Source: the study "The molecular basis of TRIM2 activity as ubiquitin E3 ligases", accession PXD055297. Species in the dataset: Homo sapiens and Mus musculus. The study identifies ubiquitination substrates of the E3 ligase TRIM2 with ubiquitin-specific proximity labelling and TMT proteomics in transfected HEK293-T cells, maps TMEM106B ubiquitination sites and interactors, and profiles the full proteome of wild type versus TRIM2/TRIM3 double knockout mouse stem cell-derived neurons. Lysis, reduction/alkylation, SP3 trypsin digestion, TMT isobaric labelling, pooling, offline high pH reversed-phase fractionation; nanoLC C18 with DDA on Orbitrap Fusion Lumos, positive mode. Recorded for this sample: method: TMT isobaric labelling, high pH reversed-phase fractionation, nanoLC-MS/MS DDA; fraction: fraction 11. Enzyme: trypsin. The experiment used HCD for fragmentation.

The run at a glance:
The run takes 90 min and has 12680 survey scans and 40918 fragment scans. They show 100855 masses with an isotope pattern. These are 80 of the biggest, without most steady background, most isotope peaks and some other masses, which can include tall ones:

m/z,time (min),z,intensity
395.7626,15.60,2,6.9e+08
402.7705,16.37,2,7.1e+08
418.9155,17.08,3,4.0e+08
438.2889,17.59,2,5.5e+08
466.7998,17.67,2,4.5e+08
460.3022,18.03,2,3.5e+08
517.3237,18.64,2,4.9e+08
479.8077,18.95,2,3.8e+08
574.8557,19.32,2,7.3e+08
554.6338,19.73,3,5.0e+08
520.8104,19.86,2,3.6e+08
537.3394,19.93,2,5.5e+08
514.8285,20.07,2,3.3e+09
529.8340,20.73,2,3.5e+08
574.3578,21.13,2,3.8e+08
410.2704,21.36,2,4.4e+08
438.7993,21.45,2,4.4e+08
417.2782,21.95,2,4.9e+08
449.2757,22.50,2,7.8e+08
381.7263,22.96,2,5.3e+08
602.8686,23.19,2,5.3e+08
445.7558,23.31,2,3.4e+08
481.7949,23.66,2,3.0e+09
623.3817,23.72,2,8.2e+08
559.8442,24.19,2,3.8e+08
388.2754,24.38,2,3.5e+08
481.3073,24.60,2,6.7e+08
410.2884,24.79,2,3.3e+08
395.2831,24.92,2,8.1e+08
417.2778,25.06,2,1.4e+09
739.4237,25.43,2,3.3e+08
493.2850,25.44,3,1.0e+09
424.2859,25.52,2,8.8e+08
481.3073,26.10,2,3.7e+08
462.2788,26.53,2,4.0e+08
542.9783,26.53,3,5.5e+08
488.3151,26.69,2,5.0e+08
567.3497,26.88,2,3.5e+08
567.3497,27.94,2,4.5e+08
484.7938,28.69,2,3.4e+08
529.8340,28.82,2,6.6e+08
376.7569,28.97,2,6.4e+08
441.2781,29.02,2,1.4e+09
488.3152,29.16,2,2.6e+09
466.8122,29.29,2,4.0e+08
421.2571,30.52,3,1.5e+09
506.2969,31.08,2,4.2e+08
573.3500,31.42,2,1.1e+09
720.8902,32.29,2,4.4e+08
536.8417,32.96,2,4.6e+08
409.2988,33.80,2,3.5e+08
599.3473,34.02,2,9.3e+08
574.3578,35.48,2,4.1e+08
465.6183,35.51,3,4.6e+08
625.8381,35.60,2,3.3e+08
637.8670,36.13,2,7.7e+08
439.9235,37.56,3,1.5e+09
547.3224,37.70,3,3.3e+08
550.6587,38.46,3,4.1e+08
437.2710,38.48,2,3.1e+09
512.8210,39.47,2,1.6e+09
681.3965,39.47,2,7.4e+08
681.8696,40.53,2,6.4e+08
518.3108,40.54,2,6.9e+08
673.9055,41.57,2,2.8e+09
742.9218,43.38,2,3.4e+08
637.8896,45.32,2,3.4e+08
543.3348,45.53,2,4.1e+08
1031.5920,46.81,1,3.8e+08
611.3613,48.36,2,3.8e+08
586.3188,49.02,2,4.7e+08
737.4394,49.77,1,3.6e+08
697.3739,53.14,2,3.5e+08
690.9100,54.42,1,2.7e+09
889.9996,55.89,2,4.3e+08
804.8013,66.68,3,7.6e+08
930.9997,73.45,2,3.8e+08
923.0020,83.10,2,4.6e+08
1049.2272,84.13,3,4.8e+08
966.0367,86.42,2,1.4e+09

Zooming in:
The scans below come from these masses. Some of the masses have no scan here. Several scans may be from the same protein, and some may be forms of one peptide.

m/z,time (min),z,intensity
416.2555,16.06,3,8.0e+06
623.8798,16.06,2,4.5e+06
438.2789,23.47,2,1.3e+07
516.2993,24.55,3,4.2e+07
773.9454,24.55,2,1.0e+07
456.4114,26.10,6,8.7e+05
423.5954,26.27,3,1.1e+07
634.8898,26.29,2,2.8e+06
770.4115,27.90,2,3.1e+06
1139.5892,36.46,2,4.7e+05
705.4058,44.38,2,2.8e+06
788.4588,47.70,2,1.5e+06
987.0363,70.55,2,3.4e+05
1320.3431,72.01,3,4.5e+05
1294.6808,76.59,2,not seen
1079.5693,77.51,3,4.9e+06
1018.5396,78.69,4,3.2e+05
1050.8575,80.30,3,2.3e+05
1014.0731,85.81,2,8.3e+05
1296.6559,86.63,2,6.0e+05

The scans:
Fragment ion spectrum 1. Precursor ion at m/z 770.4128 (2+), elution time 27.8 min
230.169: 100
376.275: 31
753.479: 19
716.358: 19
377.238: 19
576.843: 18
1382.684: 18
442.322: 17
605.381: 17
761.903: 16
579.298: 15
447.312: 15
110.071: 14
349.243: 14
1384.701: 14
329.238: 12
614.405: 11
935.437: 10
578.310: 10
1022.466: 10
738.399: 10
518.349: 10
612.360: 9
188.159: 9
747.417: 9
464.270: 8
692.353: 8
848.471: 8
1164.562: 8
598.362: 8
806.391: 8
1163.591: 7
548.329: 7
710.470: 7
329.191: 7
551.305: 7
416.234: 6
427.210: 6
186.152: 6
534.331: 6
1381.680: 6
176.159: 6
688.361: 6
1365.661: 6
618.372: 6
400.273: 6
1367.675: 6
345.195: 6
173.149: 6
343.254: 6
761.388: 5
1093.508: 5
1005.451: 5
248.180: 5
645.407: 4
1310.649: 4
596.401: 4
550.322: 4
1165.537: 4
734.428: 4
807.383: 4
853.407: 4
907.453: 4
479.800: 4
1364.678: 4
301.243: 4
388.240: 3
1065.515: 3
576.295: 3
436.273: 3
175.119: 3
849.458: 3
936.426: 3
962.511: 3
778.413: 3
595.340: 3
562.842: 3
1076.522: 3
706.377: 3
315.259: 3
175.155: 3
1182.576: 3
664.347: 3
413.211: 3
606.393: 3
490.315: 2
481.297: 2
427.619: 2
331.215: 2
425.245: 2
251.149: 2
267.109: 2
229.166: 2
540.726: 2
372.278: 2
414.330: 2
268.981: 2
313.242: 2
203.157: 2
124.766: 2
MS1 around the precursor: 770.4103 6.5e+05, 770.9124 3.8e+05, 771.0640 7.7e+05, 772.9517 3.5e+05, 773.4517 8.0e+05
Top candidate: [TMT6plex]-FSNNNESAAK[TMT6plex]
Chance of being right: 99%
Also possible: -
Protein: Dynein axonemal light chain 4 (Dnal4, Q9DCM4)
Labelled peaks:
mz,ion
230.17,tag ion
376.28,y1
377.24,b1
605.38,y4
761.90,p-NH3 2+
447.31,y2
349.24,a1
935.44,b6
578.31,b3
1022.47,b7
518.35,y3
464.27,b2
692.35,b4
848.47,y6
1164.56,b9
806.39,b5
1163.59,y9
1093.51,b8
1005.45,b7-NH3
550.32,a3
734.43,y5
1065.52,a8
436.27,a2
962.51,y7

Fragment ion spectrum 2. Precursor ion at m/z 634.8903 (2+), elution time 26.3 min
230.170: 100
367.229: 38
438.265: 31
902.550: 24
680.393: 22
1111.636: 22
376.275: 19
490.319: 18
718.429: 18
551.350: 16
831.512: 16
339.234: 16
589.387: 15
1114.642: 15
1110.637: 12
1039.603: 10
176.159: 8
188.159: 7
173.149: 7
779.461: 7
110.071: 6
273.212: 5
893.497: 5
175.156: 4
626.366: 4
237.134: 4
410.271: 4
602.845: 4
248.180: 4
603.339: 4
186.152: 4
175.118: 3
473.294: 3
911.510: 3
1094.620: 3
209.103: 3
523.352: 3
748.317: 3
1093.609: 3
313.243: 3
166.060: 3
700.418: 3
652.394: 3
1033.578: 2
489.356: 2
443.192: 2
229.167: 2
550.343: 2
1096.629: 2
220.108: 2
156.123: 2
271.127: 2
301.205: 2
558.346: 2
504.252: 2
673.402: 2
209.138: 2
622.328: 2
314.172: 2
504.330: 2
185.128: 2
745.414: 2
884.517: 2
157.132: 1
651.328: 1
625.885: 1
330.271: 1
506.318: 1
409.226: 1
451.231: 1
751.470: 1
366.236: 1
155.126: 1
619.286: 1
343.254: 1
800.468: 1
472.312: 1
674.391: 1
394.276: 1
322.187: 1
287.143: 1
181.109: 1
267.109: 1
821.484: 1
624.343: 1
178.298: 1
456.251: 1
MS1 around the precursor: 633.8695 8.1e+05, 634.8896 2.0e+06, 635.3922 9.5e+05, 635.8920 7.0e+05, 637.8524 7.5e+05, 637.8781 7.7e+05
Top candidate: [TMT6plex]-HAIEVNK[TMT6plex]
Chance of being right: 99%
Also possible: -
Protein: Cell division cycle protein 23 homolog (Cdc23, Q8BGZ4)
Labelled peaks:
mz,ion
230.17,tag ion
367.23,b1
438.27,b2
902.55,y6
680.39,b4
376.28,y1
490.32,y2
718.43,y4
551.35,b3
831.51,y5
339.23,a1
589.39,y3
779.46,b5
110.07,immonium H
893.50,b6
410.27,a2
473.29,y2-NH3
523.35,a3
700.42,y4-H2O
652.39,a4
314.17,internal-AIE
185.13,internal-AI
157.13,internal-AI-CO
625.89,p-H2O 2+
751.47,a5

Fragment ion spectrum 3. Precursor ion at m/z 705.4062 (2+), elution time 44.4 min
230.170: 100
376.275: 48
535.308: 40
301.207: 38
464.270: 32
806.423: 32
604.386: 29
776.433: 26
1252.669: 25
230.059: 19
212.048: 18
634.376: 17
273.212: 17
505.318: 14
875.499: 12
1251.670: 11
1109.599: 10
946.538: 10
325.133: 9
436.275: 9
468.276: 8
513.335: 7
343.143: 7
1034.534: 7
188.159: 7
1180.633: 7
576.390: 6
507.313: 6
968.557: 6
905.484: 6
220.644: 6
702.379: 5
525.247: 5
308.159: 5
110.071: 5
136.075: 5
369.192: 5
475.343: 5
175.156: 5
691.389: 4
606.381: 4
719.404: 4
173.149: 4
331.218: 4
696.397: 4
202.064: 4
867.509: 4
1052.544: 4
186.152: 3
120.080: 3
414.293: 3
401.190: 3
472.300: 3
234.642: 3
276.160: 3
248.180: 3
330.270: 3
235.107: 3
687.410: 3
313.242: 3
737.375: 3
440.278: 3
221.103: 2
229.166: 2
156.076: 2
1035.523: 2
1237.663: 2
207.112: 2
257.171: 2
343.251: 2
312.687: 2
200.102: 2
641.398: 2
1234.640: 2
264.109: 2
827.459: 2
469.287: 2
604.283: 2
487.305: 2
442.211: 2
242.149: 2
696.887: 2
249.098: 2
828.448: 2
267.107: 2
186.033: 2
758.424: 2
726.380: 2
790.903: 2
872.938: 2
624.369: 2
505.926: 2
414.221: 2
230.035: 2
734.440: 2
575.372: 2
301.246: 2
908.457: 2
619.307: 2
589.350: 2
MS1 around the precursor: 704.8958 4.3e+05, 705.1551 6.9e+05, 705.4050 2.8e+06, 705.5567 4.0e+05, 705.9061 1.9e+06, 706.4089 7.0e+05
Top candidate: [TMT6plex]-AYAVGDVEK[TMT6plex]
Chance of being right: 99%
Also possible: -
Protein: Cell division cycle protein 23 homolog (Cdc23, Q8BGZ4)
Labelled peaks:
mz,ion
230.17,tag ion
376.28,y1
535.31,b3
301.21,b1
464.27,b2
806.42,b6
604.39,y3
776.43,y5
634.38,b4
273.21,a1
505.32,y2
875.50,y6
1109.60,y8
946.54,y7
436.28,a2
1034.53,b8
507.31,a3
905.48,b7
702.38,y4-NH3
136.08,immonium Y
606.38,a4
696.40,p-H2O 2+
235.11,internal-YA
207.11,internal-YA-CO
487.31,y2-H2O
696.89,p-NH3 2+
758.42,y5-H2O

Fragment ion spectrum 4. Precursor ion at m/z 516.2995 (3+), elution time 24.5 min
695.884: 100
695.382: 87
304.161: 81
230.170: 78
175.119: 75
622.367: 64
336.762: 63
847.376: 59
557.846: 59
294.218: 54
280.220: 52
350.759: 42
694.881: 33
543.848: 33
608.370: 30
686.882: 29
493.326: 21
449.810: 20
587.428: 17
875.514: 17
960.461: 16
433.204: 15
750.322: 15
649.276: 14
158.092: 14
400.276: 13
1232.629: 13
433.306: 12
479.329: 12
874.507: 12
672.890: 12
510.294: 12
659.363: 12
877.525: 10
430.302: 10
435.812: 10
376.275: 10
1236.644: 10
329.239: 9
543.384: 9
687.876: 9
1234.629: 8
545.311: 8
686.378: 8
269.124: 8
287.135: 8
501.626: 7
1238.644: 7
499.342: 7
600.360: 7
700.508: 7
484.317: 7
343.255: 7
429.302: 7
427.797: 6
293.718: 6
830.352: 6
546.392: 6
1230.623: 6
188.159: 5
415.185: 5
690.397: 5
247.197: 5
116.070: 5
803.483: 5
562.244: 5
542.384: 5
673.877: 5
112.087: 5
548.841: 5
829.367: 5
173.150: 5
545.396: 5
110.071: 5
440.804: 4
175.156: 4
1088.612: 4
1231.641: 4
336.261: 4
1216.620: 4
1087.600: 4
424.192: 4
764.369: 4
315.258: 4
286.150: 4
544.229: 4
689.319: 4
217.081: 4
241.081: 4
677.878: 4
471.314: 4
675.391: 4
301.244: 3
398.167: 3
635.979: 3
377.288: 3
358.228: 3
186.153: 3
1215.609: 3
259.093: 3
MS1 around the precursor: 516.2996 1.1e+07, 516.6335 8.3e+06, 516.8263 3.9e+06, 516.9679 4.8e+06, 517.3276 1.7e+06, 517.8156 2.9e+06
Top candidate: [TMT6plex]-K[TMT6plex]LPTSEEER
Chance of being right: 99%
Also possible: -
Protein: TP53-binding protein 1 (Tp53bp1, P70399)
Labelled peaks:
mz,ion
304.16,y2
230.17,tag ion
175.12,y1
622.37,b7 2+
847.38,y7
557.85,b6 2+
294.22,b1 2+
350.76,b2 2+
686.88,b8 2+
493.33,b5 2+
449.81,b4 2+
587.43,b1
960.46,y8
433.20,y3
750.32,y6
649.28,y5
158.09,y1-NH3
510.29,p-H2O 3+
287.14,y2-NH3
700.51,b2
484.32,b5-H2O 2+
830.35,y7-NH3
415.19,y7-H2O 2+
562.24,y4
112.09,immonium R-NH3
548.84,b6-H2O 2+
829.37,y7-H2O
440.80,b4-H2O 2+
424.19,y7 2+
286.15,y2-H2O
217.08,internal-SE
241.08,internal-EE-H2O
677.88,b8-H2O 2+
259.09,internal-EE

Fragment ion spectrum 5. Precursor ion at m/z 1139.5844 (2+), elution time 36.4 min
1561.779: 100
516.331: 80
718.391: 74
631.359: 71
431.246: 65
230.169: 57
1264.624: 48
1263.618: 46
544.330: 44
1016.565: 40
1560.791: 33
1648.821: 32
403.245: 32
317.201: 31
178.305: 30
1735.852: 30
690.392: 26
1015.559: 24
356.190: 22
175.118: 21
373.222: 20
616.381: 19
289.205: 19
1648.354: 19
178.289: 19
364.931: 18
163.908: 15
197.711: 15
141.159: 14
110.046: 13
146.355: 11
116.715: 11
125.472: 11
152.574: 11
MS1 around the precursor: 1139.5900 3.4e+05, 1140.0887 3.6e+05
Top candidate: [TMT6plex]-SNISSPVTPTAASSSSTTPTR
Chance of being right: 90%
Also possible: -
Protein: TP53-binding protein 1 (Tp53bp1, P70399)
Labelled peaks:
mz,ion
516.33,a3
718.39,b5
631.36,b4
431.25,b2
230.17,tag ion
1264.62,y13 isotope
1263.62,y13
544.33,b3
1560.79,y16
403.25,a2
317.20,b1
1015.56,b8
356.19,y3-NH3
175.12,y1
373.22,y3
289.21,a1

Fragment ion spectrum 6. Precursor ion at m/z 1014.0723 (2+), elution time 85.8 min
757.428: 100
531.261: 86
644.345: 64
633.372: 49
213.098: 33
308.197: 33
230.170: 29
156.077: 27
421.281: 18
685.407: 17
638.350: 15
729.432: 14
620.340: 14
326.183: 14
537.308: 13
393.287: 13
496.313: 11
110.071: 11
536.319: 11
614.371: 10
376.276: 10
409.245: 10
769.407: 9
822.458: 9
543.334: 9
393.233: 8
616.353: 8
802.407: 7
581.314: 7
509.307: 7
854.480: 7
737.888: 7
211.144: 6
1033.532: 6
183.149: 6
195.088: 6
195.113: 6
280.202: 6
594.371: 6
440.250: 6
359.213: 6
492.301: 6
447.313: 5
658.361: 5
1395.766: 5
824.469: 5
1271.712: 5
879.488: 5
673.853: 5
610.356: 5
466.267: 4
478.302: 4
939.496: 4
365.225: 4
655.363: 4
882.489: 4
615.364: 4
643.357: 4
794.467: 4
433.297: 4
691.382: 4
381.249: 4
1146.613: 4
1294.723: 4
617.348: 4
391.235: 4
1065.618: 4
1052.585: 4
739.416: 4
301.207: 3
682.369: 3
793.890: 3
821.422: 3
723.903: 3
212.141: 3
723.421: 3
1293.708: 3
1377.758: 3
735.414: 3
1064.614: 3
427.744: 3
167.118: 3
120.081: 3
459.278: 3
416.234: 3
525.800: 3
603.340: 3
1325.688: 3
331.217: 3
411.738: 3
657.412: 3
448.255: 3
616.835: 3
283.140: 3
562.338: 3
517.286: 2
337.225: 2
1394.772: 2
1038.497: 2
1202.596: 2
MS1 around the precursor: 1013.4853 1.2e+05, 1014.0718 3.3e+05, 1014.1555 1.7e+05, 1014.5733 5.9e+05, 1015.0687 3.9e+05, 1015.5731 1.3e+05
Top candidate: [TMT6plex]-EGDIIPPLTGATPPLIGH
Chance of being right: 99%
Also possible: -
Protein: TP53-binding protein 1 (Tp53bp1, P70399)
Labelled peaks:
mz,ion
757.43,b5
531.26,b3
644.35,b4
633.37,y6
213.10,y2
308.20,internal-IPP
230.17,tag ion
156.08,y1
421.28,internal-IIPP
729.43,a5
326.18,y3
110.07,immonium H
536.32,y5
409.25,internal-PPLT
616.35,a4
854.48,b6
211.14,internal-IP
183.15,internal-IP-CO
195.09,y2-H2O
195.11,internal-PP
440.25,internal-PLTGA
359.21,b1
466.27,internal-PPLTG
478.30,internal-PPLIG
381.25,internal-PLIG
1065.62,b8 isotope
739.42,b5-H2O
1064.61,b8
167.12,internal-PP-CO
416.23,b2
331.22,a1
1394.77,b12

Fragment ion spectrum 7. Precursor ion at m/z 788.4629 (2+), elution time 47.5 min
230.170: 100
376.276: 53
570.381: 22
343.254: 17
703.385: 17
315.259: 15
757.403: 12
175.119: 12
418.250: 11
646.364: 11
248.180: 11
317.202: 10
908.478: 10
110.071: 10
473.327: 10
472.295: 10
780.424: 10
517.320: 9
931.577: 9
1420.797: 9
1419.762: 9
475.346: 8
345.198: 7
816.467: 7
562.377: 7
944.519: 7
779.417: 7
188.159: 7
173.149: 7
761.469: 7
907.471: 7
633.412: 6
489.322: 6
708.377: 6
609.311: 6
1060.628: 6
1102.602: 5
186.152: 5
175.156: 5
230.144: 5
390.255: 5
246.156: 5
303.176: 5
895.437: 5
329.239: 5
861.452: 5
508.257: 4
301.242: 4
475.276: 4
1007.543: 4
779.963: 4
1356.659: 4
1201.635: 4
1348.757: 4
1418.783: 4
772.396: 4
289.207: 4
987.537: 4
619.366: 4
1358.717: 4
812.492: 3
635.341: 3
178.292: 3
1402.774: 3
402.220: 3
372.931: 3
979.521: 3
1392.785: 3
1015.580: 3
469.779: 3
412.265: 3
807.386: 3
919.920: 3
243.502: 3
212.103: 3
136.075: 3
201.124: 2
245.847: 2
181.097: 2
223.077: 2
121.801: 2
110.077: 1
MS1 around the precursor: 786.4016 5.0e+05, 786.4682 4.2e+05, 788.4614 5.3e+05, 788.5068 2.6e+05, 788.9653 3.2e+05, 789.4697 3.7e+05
Top candidate: [TMT6plex]-DYTVAQVPPK[TMT6plex]
Chance of being right: 99%
Also possible: -
Protein: Potassium channel tetramerisation domain containing 17 (Kctd17, E0CYQ0)
Labelled peaks:
mz,ion
230.17,tag ion
376.28,y1
570.38,y3
317.20,a1
473.33,y2
345.20,b1
779.42,b5
907.47,b6
708.38,b4
609.31,b3
508.26,b2
136.08,immonium Y
Looks chimeric with: [TMT6plex]-STVEGIQASVK[TMT6plex], 2+, precursor 788.96. Ions: b2 418.25, y2 475.35, b3 517.32, y3 562.38, y4 633.41, b4 646.36, b5 703.39, y5 761.47, b6 816.47, y7 931.58, b7 944.52

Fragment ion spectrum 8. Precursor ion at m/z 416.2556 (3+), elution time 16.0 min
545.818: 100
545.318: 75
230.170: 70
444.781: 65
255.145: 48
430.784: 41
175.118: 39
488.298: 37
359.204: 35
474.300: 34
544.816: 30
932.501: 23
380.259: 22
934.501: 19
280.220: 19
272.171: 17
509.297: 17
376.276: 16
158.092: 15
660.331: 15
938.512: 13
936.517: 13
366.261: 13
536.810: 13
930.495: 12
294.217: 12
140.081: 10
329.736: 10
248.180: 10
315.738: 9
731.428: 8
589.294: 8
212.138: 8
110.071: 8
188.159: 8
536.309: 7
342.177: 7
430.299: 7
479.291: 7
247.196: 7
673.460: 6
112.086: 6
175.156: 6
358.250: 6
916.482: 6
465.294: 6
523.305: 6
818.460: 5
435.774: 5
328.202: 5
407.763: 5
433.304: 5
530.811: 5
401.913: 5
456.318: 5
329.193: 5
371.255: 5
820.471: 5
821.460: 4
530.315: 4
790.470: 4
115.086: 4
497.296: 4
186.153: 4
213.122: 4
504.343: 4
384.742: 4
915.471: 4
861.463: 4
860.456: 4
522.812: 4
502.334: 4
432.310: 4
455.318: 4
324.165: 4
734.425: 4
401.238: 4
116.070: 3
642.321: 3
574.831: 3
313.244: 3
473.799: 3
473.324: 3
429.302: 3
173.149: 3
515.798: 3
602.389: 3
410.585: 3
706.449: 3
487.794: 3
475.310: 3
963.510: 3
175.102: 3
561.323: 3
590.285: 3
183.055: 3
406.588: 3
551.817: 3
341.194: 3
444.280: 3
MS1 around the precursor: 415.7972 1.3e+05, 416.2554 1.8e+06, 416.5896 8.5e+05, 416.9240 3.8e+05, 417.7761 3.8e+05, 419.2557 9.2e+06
Top candidate: [TMT6plex]-K[TMT6plex]ATESPR
Chance of being right: 98%
Also possible: -
Protein: TP53-binding protein 1 (Tp53bp1, P70399) (or a close relative)
Labelled peaks:
mz,ion
230.17,tag ion
444.78,b4 2+
255.15,y2-NH3
175.12,y1
488.30,b5 2+
359.20,y3
380.26,b3 2+
272.17,y2
158.09,y1-NH3
660.33,y6
294.22,b1 2+
329.74,b2 2+
589.29,y5
342.18,y3-NH3
479.29,b5-H2O 2+
112.09,immonium R-NH3
435.77,b4-H2O 2+
371.26,b3-H2O 2+
642.32,y6-H2O
341.19,y3-H2O

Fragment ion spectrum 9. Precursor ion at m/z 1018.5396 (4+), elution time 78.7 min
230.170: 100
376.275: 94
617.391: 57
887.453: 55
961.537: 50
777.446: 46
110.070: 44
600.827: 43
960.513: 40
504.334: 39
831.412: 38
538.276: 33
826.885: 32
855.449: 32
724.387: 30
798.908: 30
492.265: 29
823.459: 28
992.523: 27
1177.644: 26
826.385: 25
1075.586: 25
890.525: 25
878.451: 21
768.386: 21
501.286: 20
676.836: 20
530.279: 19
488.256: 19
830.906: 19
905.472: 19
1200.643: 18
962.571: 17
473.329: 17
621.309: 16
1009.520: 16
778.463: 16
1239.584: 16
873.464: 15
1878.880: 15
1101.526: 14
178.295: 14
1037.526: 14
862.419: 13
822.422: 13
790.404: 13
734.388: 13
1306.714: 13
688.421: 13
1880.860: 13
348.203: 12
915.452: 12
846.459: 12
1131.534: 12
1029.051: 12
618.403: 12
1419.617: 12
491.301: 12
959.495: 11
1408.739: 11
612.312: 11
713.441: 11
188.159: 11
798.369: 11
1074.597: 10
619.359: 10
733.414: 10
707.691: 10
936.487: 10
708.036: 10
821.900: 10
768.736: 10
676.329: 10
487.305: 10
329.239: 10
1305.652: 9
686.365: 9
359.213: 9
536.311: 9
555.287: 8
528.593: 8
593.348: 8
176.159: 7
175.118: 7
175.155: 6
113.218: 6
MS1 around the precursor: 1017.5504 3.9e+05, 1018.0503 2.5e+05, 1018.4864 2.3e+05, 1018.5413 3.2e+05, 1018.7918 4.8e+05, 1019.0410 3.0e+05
Top candidate: [TMT6plex]-EEPK[TMT6plex]EEPM[Oxidation]ESIPLHLSLTETQSEALC[Carbamidomethyl]LQK[TMT6plex] isolated at M+1
Chance of being right: 95%
Also possible: -
Protein: TP53-binding protein 1 (Tp53bp1, P70399)
Labelled peaks:
mz,ion
230.17,tag ion
376.28,y1
887.45,b11 2+
777.45,y4
110.07,immonium H
600.83,b6 2+
504.33,y2
831.41,b10 2+ isotope
992.52,b13 2+
1177.64,y8
890.53,y5
878.45,b11-H2O 2+
768.39,y11 2+
488.26,b2
830.91,b10 2+
1200.64,b6
348.20,internal-PLH
707.69,b14 3+
821.90,b10-H2O 2+
487.31,y2-NH3
359.21,b1
536.31,b5 2+

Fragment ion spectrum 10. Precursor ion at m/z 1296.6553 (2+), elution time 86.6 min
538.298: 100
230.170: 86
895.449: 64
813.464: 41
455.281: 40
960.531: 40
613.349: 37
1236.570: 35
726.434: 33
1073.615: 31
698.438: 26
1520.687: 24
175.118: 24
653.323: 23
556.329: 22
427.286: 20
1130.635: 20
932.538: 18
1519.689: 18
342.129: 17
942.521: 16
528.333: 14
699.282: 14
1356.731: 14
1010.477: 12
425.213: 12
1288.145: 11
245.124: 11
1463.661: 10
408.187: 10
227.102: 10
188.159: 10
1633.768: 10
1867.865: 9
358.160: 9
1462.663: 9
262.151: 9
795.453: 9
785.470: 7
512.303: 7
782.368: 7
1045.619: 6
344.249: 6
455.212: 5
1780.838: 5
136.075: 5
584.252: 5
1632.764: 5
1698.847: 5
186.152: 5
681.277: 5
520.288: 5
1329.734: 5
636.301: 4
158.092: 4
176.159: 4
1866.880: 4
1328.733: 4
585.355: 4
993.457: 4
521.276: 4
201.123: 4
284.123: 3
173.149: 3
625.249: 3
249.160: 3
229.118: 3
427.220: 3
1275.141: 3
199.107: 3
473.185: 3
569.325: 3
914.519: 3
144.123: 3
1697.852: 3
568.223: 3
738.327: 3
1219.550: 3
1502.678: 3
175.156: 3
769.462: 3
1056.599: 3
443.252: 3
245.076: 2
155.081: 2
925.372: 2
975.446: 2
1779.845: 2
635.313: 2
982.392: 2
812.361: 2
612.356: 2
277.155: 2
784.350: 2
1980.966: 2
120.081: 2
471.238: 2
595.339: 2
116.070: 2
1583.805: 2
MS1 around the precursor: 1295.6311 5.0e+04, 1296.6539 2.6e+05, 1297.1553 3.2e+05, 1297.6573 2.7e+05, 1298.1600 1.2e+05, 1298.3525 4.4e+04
Top candidate: [TMT6plex]-PQTGLSFLGPEPEDLEDLYSR
Chance of being right: 99%
Also possible: -
Protein: 26S proteasome regulatory subunit 6B (Psmc4, P54775)
Labelled peaks:
mz,ion
538.30,y4
230.17,tag ion
895.45,y7
813.46,b6
455.28,b2
960.53,b7
613.35,b4
1236.57,y10
726.43,b5
1073.62,b8
698.44,a5
1520.69,y13 isotope
175.12,y1
653.32,y5
556.33,b3
427.29,a2
1130.64,b9
932.54,a7
1519.69,y13
342.13,internal-PED
942.52,b7-H2O
528.33,a3
699.28,internal-PEDLED
1356.73,b11
1010.48,y8
425.21,y3
1288.15,p-NH3 2+
245.12,y2-NH3
1463.66,y12 isotope
408.19,y3-NH3
227.10,internal-PE
1633.77,y14 isotope
358.16,internal-EDL
1462.66,y12
262.15,y2
795.45,b6-H2O
785.47,a6
782.37,y6
1045.62,a8
455.21,internal-PEDL
136.08,immonium Y
584.25,internal-PEDLE
1632.76,y14
1698.85,b14 isotope
520.29,y4-H2O
1329.73,a11 isotope
636.30,y5-NH3
158.09,y1-NH3
1866.88,y16
1328.73,a11
585.36,a4
993.46,y8-NH3
201.12,internal-LS
284.12,internal-GPE
249.16,internal-LY-CO
229.12,internal-DL
199.11,internal-PE-CO
473.19,internal-DLED
1697.85,b14
568.22,internal-PEPED
1219.55,y10-NH3
1056.60,b8-NH3
245.08,internal-ED
155.08,internal-GP
1779.85,y15
635.31,y5-H2O
277.16,internal-LY
120.08,immonium F
595.34,b4-H2O

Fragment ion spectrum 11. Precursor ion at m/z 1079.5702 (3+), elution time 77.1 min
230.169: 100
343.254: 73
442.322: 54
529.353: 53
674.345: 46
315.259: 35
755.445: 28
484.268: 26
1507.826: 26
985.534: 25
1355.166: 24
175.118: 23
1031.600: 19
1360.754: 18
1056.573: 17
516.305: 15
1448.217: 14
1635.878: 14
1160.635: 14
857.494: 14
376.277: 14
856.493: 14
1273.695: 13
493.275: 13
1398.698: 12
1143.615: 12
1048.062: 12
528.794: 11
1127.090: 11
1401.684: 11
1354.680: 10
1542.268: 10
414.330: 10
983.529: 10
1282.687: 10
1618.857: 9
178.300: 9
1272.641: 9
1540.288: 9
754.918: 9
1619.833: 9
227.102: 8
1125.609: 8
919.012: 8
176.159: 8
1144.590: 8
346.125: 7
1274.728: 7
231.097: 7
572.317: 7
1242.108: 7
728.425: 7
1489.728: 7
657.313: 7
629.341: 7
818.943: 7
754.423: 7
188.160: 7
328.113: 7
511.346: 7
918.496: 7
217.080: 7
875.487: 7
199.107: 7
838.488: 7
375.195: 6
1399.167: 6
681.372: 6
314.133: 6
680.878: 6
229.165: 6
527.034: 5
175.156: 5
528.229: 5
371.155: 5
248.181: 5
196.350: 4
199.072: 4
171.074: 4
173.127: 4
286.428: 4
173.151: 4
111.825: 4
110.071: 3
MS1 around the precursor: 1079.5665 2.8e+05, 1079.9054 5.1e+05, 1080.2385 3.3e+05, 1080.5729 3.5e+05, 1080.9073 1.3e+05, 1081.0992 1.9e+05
Top candidate: [TMT6plex]-LVSPETEASEESLQFSLEK[TMT6plex]PTTAER
Chance of being right: 99%
Also possible: -
Protein: TP53-binding protein 1 (Tp53bp1, P70399)
Labelled peaks:
mz,ion
230.17,tag ion
343.25,b1
442.32,b2
529.35,b3
674.35,y6
315.26,a1
755.45,b5
1507.83,y11
985.53,b7
175.12,y1
1031.60,y7
1360.75,y10
1056.57,b8
516.31,y7 2+
1635.88,y12
1160.64,y8
857.49,b6 isotope
856.49,b6
1143.62,b9
1401.68,b11
1354.68,y22 2+
414.33,a2
1618.86,y12-NH3
1272.64,b10
754.92,y11 2+ isotope
227.10,internal-PE
1125.61,b9-H2O
346.13,internal-SEE
231.10,internal-ET
572.32,y8-NH3 2+
657.31,y6-NH3
754.42,y11 2+
328.11,internal-SEE-H2O
511.35,b3-H2O
918.50,y14 2+
217.08,internal-SE
199.11,internal-PT
838.49,b6-H2O
375.20,y3
314.13,internal-SPE
680.88,y10 2+
528.23,internal-PETEA
199.07,internal-SE-H2O

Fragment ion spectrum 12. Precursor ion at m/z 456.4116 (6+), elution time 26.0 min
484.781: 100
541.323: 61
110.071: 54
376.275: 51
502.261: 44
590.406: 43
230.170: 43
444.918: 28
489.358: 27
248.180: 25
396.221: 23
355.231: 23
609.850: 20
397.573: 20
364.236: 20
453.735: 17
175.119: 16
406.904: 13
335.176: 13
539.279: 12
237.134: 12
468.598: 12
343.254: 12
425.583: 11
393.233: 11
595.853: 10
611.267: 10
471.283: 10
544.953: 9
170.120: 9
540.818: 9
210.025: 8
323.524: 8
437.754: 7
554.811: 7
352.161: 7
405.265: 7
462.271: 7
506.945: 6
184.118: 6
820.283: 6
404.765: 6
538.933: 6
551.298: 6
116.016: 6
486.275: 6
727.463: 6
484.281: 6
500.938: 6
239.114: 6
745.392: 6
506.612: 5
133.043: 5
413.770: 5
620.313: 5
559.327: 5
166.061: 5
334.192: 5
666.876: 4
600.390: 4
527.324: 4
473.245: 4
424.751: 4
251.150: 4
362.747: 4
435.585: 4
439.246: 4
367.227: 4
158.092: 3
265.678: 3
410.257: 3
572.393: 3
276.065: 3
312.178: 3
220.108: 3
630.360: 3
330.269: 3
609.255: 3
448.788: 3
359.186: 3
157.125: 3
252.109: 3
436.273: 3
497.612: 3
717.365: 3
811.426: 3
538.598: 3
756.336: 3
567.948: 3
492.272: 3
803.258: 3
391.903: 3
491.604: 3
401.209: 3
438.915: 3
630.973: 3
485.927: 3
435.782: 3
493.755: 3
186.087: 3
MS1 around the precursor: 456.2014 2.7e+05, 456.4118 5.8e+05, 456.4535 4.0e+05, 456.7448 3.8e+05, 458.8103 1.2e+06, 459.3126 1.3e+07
Top candidate: [TMT6plex]-HK[TMT6plex]EDLHNANDC[Carbamidomethyl]DVHTLK[TMT6plex]
Chance of being right: 99%
Also possible: -
Protein: SRSF protein kinase 1 (Srpk1, O70551)
Labelled peaks:
mz,ion
484.78,b4 2+
541.32,b5 2+
110.07,immonium H
376.28,y1
590.41,y3
230.17,tag ion
444.92,b7 3+
489.36,y2
355.23,y4-H2O 2+
609.85,b6 2+
364.24,y4 2+
406.90,b6 3+
237.13,internal-VH
468.60,b8 3+
471.28,y6 2+
544.95,b10 3+
323.52,b4 3+
352.16,internal-DVH
405.27,y5-H2O 2+ isotope
506.95,b9 3+ isotope
184.12,b1 2+
404.77,y5-H2O 2+
551.30,y7 2+
727.46,y4
239.11,internal-HT
506.61,b9 3+
133.04,immonium C(cam)
413.77,y5 2+
666.88,b7 2+
251.15,internal-LH
362.75,b2 2+
367.23,b1
158.09,internal-NA-CO
572.39,y3-H2O
276.07,internal-DC[Carbamidomethyl]
252.11,internal-HN
186.09,internal-NA

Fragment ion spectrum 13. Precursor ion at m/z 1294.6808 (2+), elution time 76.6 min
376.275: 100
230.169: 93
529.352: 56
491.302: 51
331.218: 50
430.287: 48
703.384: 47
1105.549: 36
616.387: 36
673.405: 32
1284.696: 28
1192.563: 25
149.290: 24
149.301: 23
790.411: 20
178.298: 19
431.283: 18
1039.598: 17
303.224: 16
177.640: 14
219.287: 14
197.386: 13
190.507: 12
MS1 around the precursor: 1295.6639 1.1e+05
Top candidate: [TMT6plex]-TVVSGPLGVEDISPSMSPDDK[TMT6plex]
Chance of being right: 99%
Also possible: -
Protein: TP53-binding protein 1 (Tp53bp1, P70399)
Labelled peaks:
mz,ion
376.28,y1
230.17,tag ion
529.35,b3
491.30,y2
331.22,b1
430.29,b2
703.38,y4
1105.55,y8
616.39,b4
673.41,b5
1192.56,y9
790.41,y5
303.22,a1

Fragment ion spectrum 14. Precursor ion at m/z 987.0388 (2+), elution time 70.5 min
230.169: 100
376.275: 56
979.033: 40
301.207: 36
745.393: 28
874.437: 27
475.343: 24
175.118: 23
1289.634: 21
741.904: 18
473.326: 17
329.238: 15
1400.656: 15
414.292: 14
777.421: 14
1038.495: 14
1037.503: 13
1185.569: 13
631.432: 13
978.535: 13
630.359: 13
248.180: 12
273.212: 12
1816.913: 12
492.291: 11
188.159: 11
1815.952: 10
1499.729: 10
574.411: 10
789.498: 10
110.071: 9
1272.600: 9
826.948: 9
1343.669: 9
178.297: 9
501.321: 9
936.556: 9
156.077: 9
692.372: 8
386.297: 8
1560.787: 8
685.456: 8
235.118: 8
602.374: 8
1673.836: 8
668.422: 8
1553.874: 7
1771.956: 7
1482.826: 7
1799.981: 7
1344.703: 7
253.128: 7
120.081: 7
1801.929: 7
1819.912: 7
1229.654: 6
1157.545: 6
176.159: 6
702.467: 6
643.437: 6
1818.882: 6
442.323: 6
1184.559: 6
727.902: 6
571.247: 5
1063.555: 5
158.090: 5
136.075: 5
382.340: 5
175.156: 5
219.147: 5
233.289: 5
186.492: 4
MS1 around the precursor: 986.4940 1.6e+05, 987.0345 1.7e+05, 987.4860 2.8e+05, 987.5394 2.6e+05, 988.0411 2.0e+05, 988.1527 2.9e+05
Top candidate: [TMT6plex]-ALSEDEYFSAGVVK[TMT6plex]
Chance of being right: 99%
Also possible: -
Protein: TP53-binding protein 1 (Tp53bp1, P70399)
Labelled peaks:
mz,ion
230.17,tag ion
376.28,y1
301.21,b1
745.39,b5
874.44,b6
475.34,y2
473.33,a3
414.29,b2
1037.50,b7
631.43,y4
978.54,p-NH3 2+
630.36,b4
273.21,a1
574.41,y3
789.50,y6
501.32,b3
936.56,y7
386.30,a2
685.46,y5-NH3
602.37,a4
120.08,immonium F
702.47,y5
1184.56,b8
136.08,immonium Y

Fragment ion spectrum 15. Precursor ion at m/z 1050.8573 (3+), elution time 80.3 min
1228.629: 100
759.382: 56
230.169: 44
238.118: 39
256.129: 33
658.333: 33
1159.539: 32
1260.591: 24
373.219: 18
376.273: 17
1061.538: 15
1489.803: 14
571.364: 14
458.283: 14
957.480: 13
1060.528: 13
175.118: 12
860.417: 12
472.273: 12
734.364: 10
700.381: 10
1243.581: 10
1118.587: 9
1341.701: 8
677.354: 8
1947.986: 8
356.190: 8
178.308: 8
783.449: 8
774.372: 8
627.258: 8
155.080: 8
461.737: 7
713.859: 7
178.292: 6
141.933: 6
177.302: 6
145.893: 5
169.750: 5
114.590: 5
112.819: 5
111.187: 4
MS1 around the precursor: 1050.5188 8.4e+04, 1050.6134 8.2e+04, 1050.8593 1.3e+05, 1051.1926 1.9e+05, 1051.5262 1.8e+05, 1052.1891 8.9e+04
Top candidate: [TMT6plex]-NQGETPTSDTPGTFFLPASLSANNTPTR
Chance of being right: 90%
Also possible: -
Protein: Cell division cycle protein 23 homolog (Cdc23, Q8BGZ4)
Labelled peaks:
mz,ion
1228.63,y12
759.38,b5
230.17,tag ion
238.12,internal-TPG-H2O
256.13,internal-TPG
658.33,b4
1159.54,b9
1260.59,b10
373.22,y3
1061.54,y10 isotope
957.48,b7
1060.53,y10
175.12,y1
860.42,y8
472.27,b2
1341.70,y13
356.19,y3-NH3
155.08,internal-PG

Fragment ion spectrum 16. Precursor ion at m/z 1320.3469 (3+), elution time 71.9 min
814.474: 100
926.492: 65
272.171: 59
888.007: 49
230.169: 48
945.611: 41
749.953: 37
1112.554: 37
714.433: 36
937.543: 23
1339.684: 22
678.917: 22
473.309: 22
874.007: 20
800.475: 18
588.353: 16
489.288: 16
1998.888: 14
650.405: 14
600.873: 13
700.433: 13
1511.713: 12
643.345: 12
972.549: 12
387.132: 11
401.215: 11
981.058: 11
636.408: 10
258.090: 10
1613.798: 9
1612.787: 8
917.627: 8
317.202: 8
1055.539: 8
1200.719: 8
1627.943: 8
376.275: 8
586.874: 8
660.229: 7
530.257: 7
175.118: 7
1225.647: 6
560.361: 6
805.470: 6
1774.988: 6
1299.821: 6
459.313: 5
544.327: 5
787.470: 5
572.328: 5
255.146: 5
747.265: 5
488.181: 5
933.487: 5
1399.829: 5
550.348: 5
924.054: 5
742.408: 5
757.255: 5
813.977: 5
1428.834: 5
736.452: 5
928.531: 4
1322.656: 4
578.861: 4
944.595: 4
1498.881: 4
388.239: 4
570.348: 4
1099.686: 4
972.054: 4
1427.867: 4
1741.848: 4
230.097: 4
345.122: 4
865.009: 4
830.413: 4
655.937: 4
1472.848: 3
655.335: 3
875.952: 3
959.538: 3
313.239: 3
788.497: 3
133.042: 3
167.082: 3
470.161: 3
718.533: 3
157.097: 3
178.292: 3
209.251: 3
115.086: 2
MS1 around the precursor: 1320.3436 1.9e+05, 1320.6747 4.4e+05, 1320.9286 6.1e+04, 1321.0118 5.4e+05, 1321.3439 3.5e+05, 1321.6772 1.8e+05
Top candidate: [TMT6plex]-SATVK[TMT6plex]PGTVGAAEFVSPC[Carbamidomethyl]ETGDNIGEPSVLEEPR
Chance of being right: 99%
Also possible: -
Protein: TP53-binding protein 1 (Tp53bp1, P70399)
Labelled peaks:
mz,ion
814.47,b13 2+
926.49,y8
272.17,y2
888.01,b14 2+
230.17,tag ion
945.61,b5
749.95,b12 2+
1112.55,y10
714.43,b11 2+
937.54,b15 2+
1339.68,y12
678.92,b10 2+
473.31,b5 2+
588.35,b4
489.29,b3
1998.89,y18
650.41,b9 2+
600.87,b8 2+
643.35,y5
972.55,b16-NH3 2+
387.13,internal-PC[Carbamidomethyl]E
401.22,y3
981.06,b16 2+
258.09,internal-PC[Carbamidomethyl]
1613.80,y15 isotope
1612.79,y15
317.20,b1
1055.54,y9
1627.94,b13
660.23,internal-PC[Carbamidomethyl]ETGD
530.26,y4
175.12,y1
1225.65,y11
560.36,a4
805.47,b13-H2O 2+
1774.99,b14
255.15,y2-NH3
488.18,internal-PC[Carbamidomethyl]ET
550.35,b7 2+
742.41,y6
928.53,b15-H2O 2+
1322.66,y12-NH3
1498.88,b12
388.24,b2
570.35,b4-H2O
1099.69,b7
972.05,b16-H2O 2+
1427.87,b11
230.10,internal-PC[Carbamidomethyl]-CO
345.12,internal-SPC[Carbamidomethyl]
133.04,immonium C(cam)
157.10,internal-VG

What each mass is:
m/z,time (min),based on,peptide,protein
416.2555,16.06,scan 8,[TMT6plex]-K[TMT6plex]ATESPR,Tp53bp1 (or a close relative)
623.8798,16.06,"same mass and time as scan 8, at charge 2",[TMT6plex]-K[TMT6plex]ATESPR,Tp53bp1 (or a close relative)
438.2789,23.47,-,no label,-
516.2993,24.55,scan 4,[TMT6plex]-K[TMT6plex]LPTSEEER,Tp53bp1
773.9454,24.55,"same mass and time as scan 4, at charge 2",[TMT6plex]-K[TMT6plex]LPTSEEER,Tp53bp1
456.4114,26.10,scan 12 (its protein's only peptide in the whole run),[TMT6plex]-HK[TMT6plex]EDLHNANDC[Carbamidomethyl]DVHTLK[TMT6plex],Srpk1 (rests on one peptide)
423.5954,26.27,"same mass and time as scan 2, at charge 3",[TMT6plex]-HAIEVNK[TMT6plex],Cdc23
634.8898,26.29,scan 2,[TMT6plex]-HAIEVNK[TMT6plex],Cdc23
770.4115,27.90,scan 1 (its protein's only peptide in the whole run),[TMT6plex]-FSNNNESAAK[TMT6plex],Dnal4 (rests on one peptide)
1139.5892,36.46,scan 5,[TMT6plex]-SNISSPVTPTAASSSSTTPTR,Tp53bp1
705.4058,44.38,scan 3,[TMT6plex]-AYAVGDVEK[TMT6plex],Cdc23
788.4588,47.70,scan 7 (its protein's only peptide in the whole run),[TMT6plex]-DYTVAQVPPK[TMT6plex],Kctd17 (rests on one peptide)
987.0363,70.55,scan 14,[TMT6plex]-ALSEDEYFSAGVVK[TMT6plex],Tp53bp1
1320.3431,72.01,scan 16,[TMT6plex]-SATVK[TMT6plex]PGTVGAAEFVSPC[Carbamidomethyl]ETGDNIGEPSVLEEPR,Tp53bp1
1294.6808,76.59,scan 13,[TMT6plex]-TVVSGPLGVEDISPSMSPDDK[TMT6plex],Tp53bp1
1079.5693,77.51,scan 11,[TMT6plex]-LVSPETEASEESLQFSLEK[TMT6plex]PTTAER,Tp53bp1
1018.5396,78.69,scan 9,[TMT6plex]-EEPK[TMT6plex]EEPM[Oxidation]ESIPLHLSLTETQSEALC[Carbamidomethyl]LQK[TMT6plex] isolated at M+1,Tp53bp1
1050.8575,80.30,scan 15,[TMT6plex]-NQGETPTSDTPGTFFLPASLSANNTPTR,Cdc23
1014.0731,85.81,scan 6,[TMT6plex]-EGDIIPPLTGATPPLIGH,Tp53bp1
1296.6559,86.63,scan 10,[TMT6plex]-PQTGLSFLGPEPEDLEDLYSR,Psmc4

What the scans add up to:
- Scans 2, 3 and 15: 3 peptides of Cell division cycle protein 23 homolog (Cdc23, Q8BGZ4). These scans cover residues 390-396, 459-467 and 558-585 of its 597 residues.
- Scans 4, 5, 6, 8, 9, 11, 13, 14 and 16: 9 peptides of TP53-binding protein 1 (Tp53bp1, P70399). These scans cover residues 669-697, 901-918, 981-1005, 1411-1431, 1543-1556, 1628-1655, 1666-1674 and 1683-1716 of its 1969 residues. 1 of the peptides could also come from a close relative.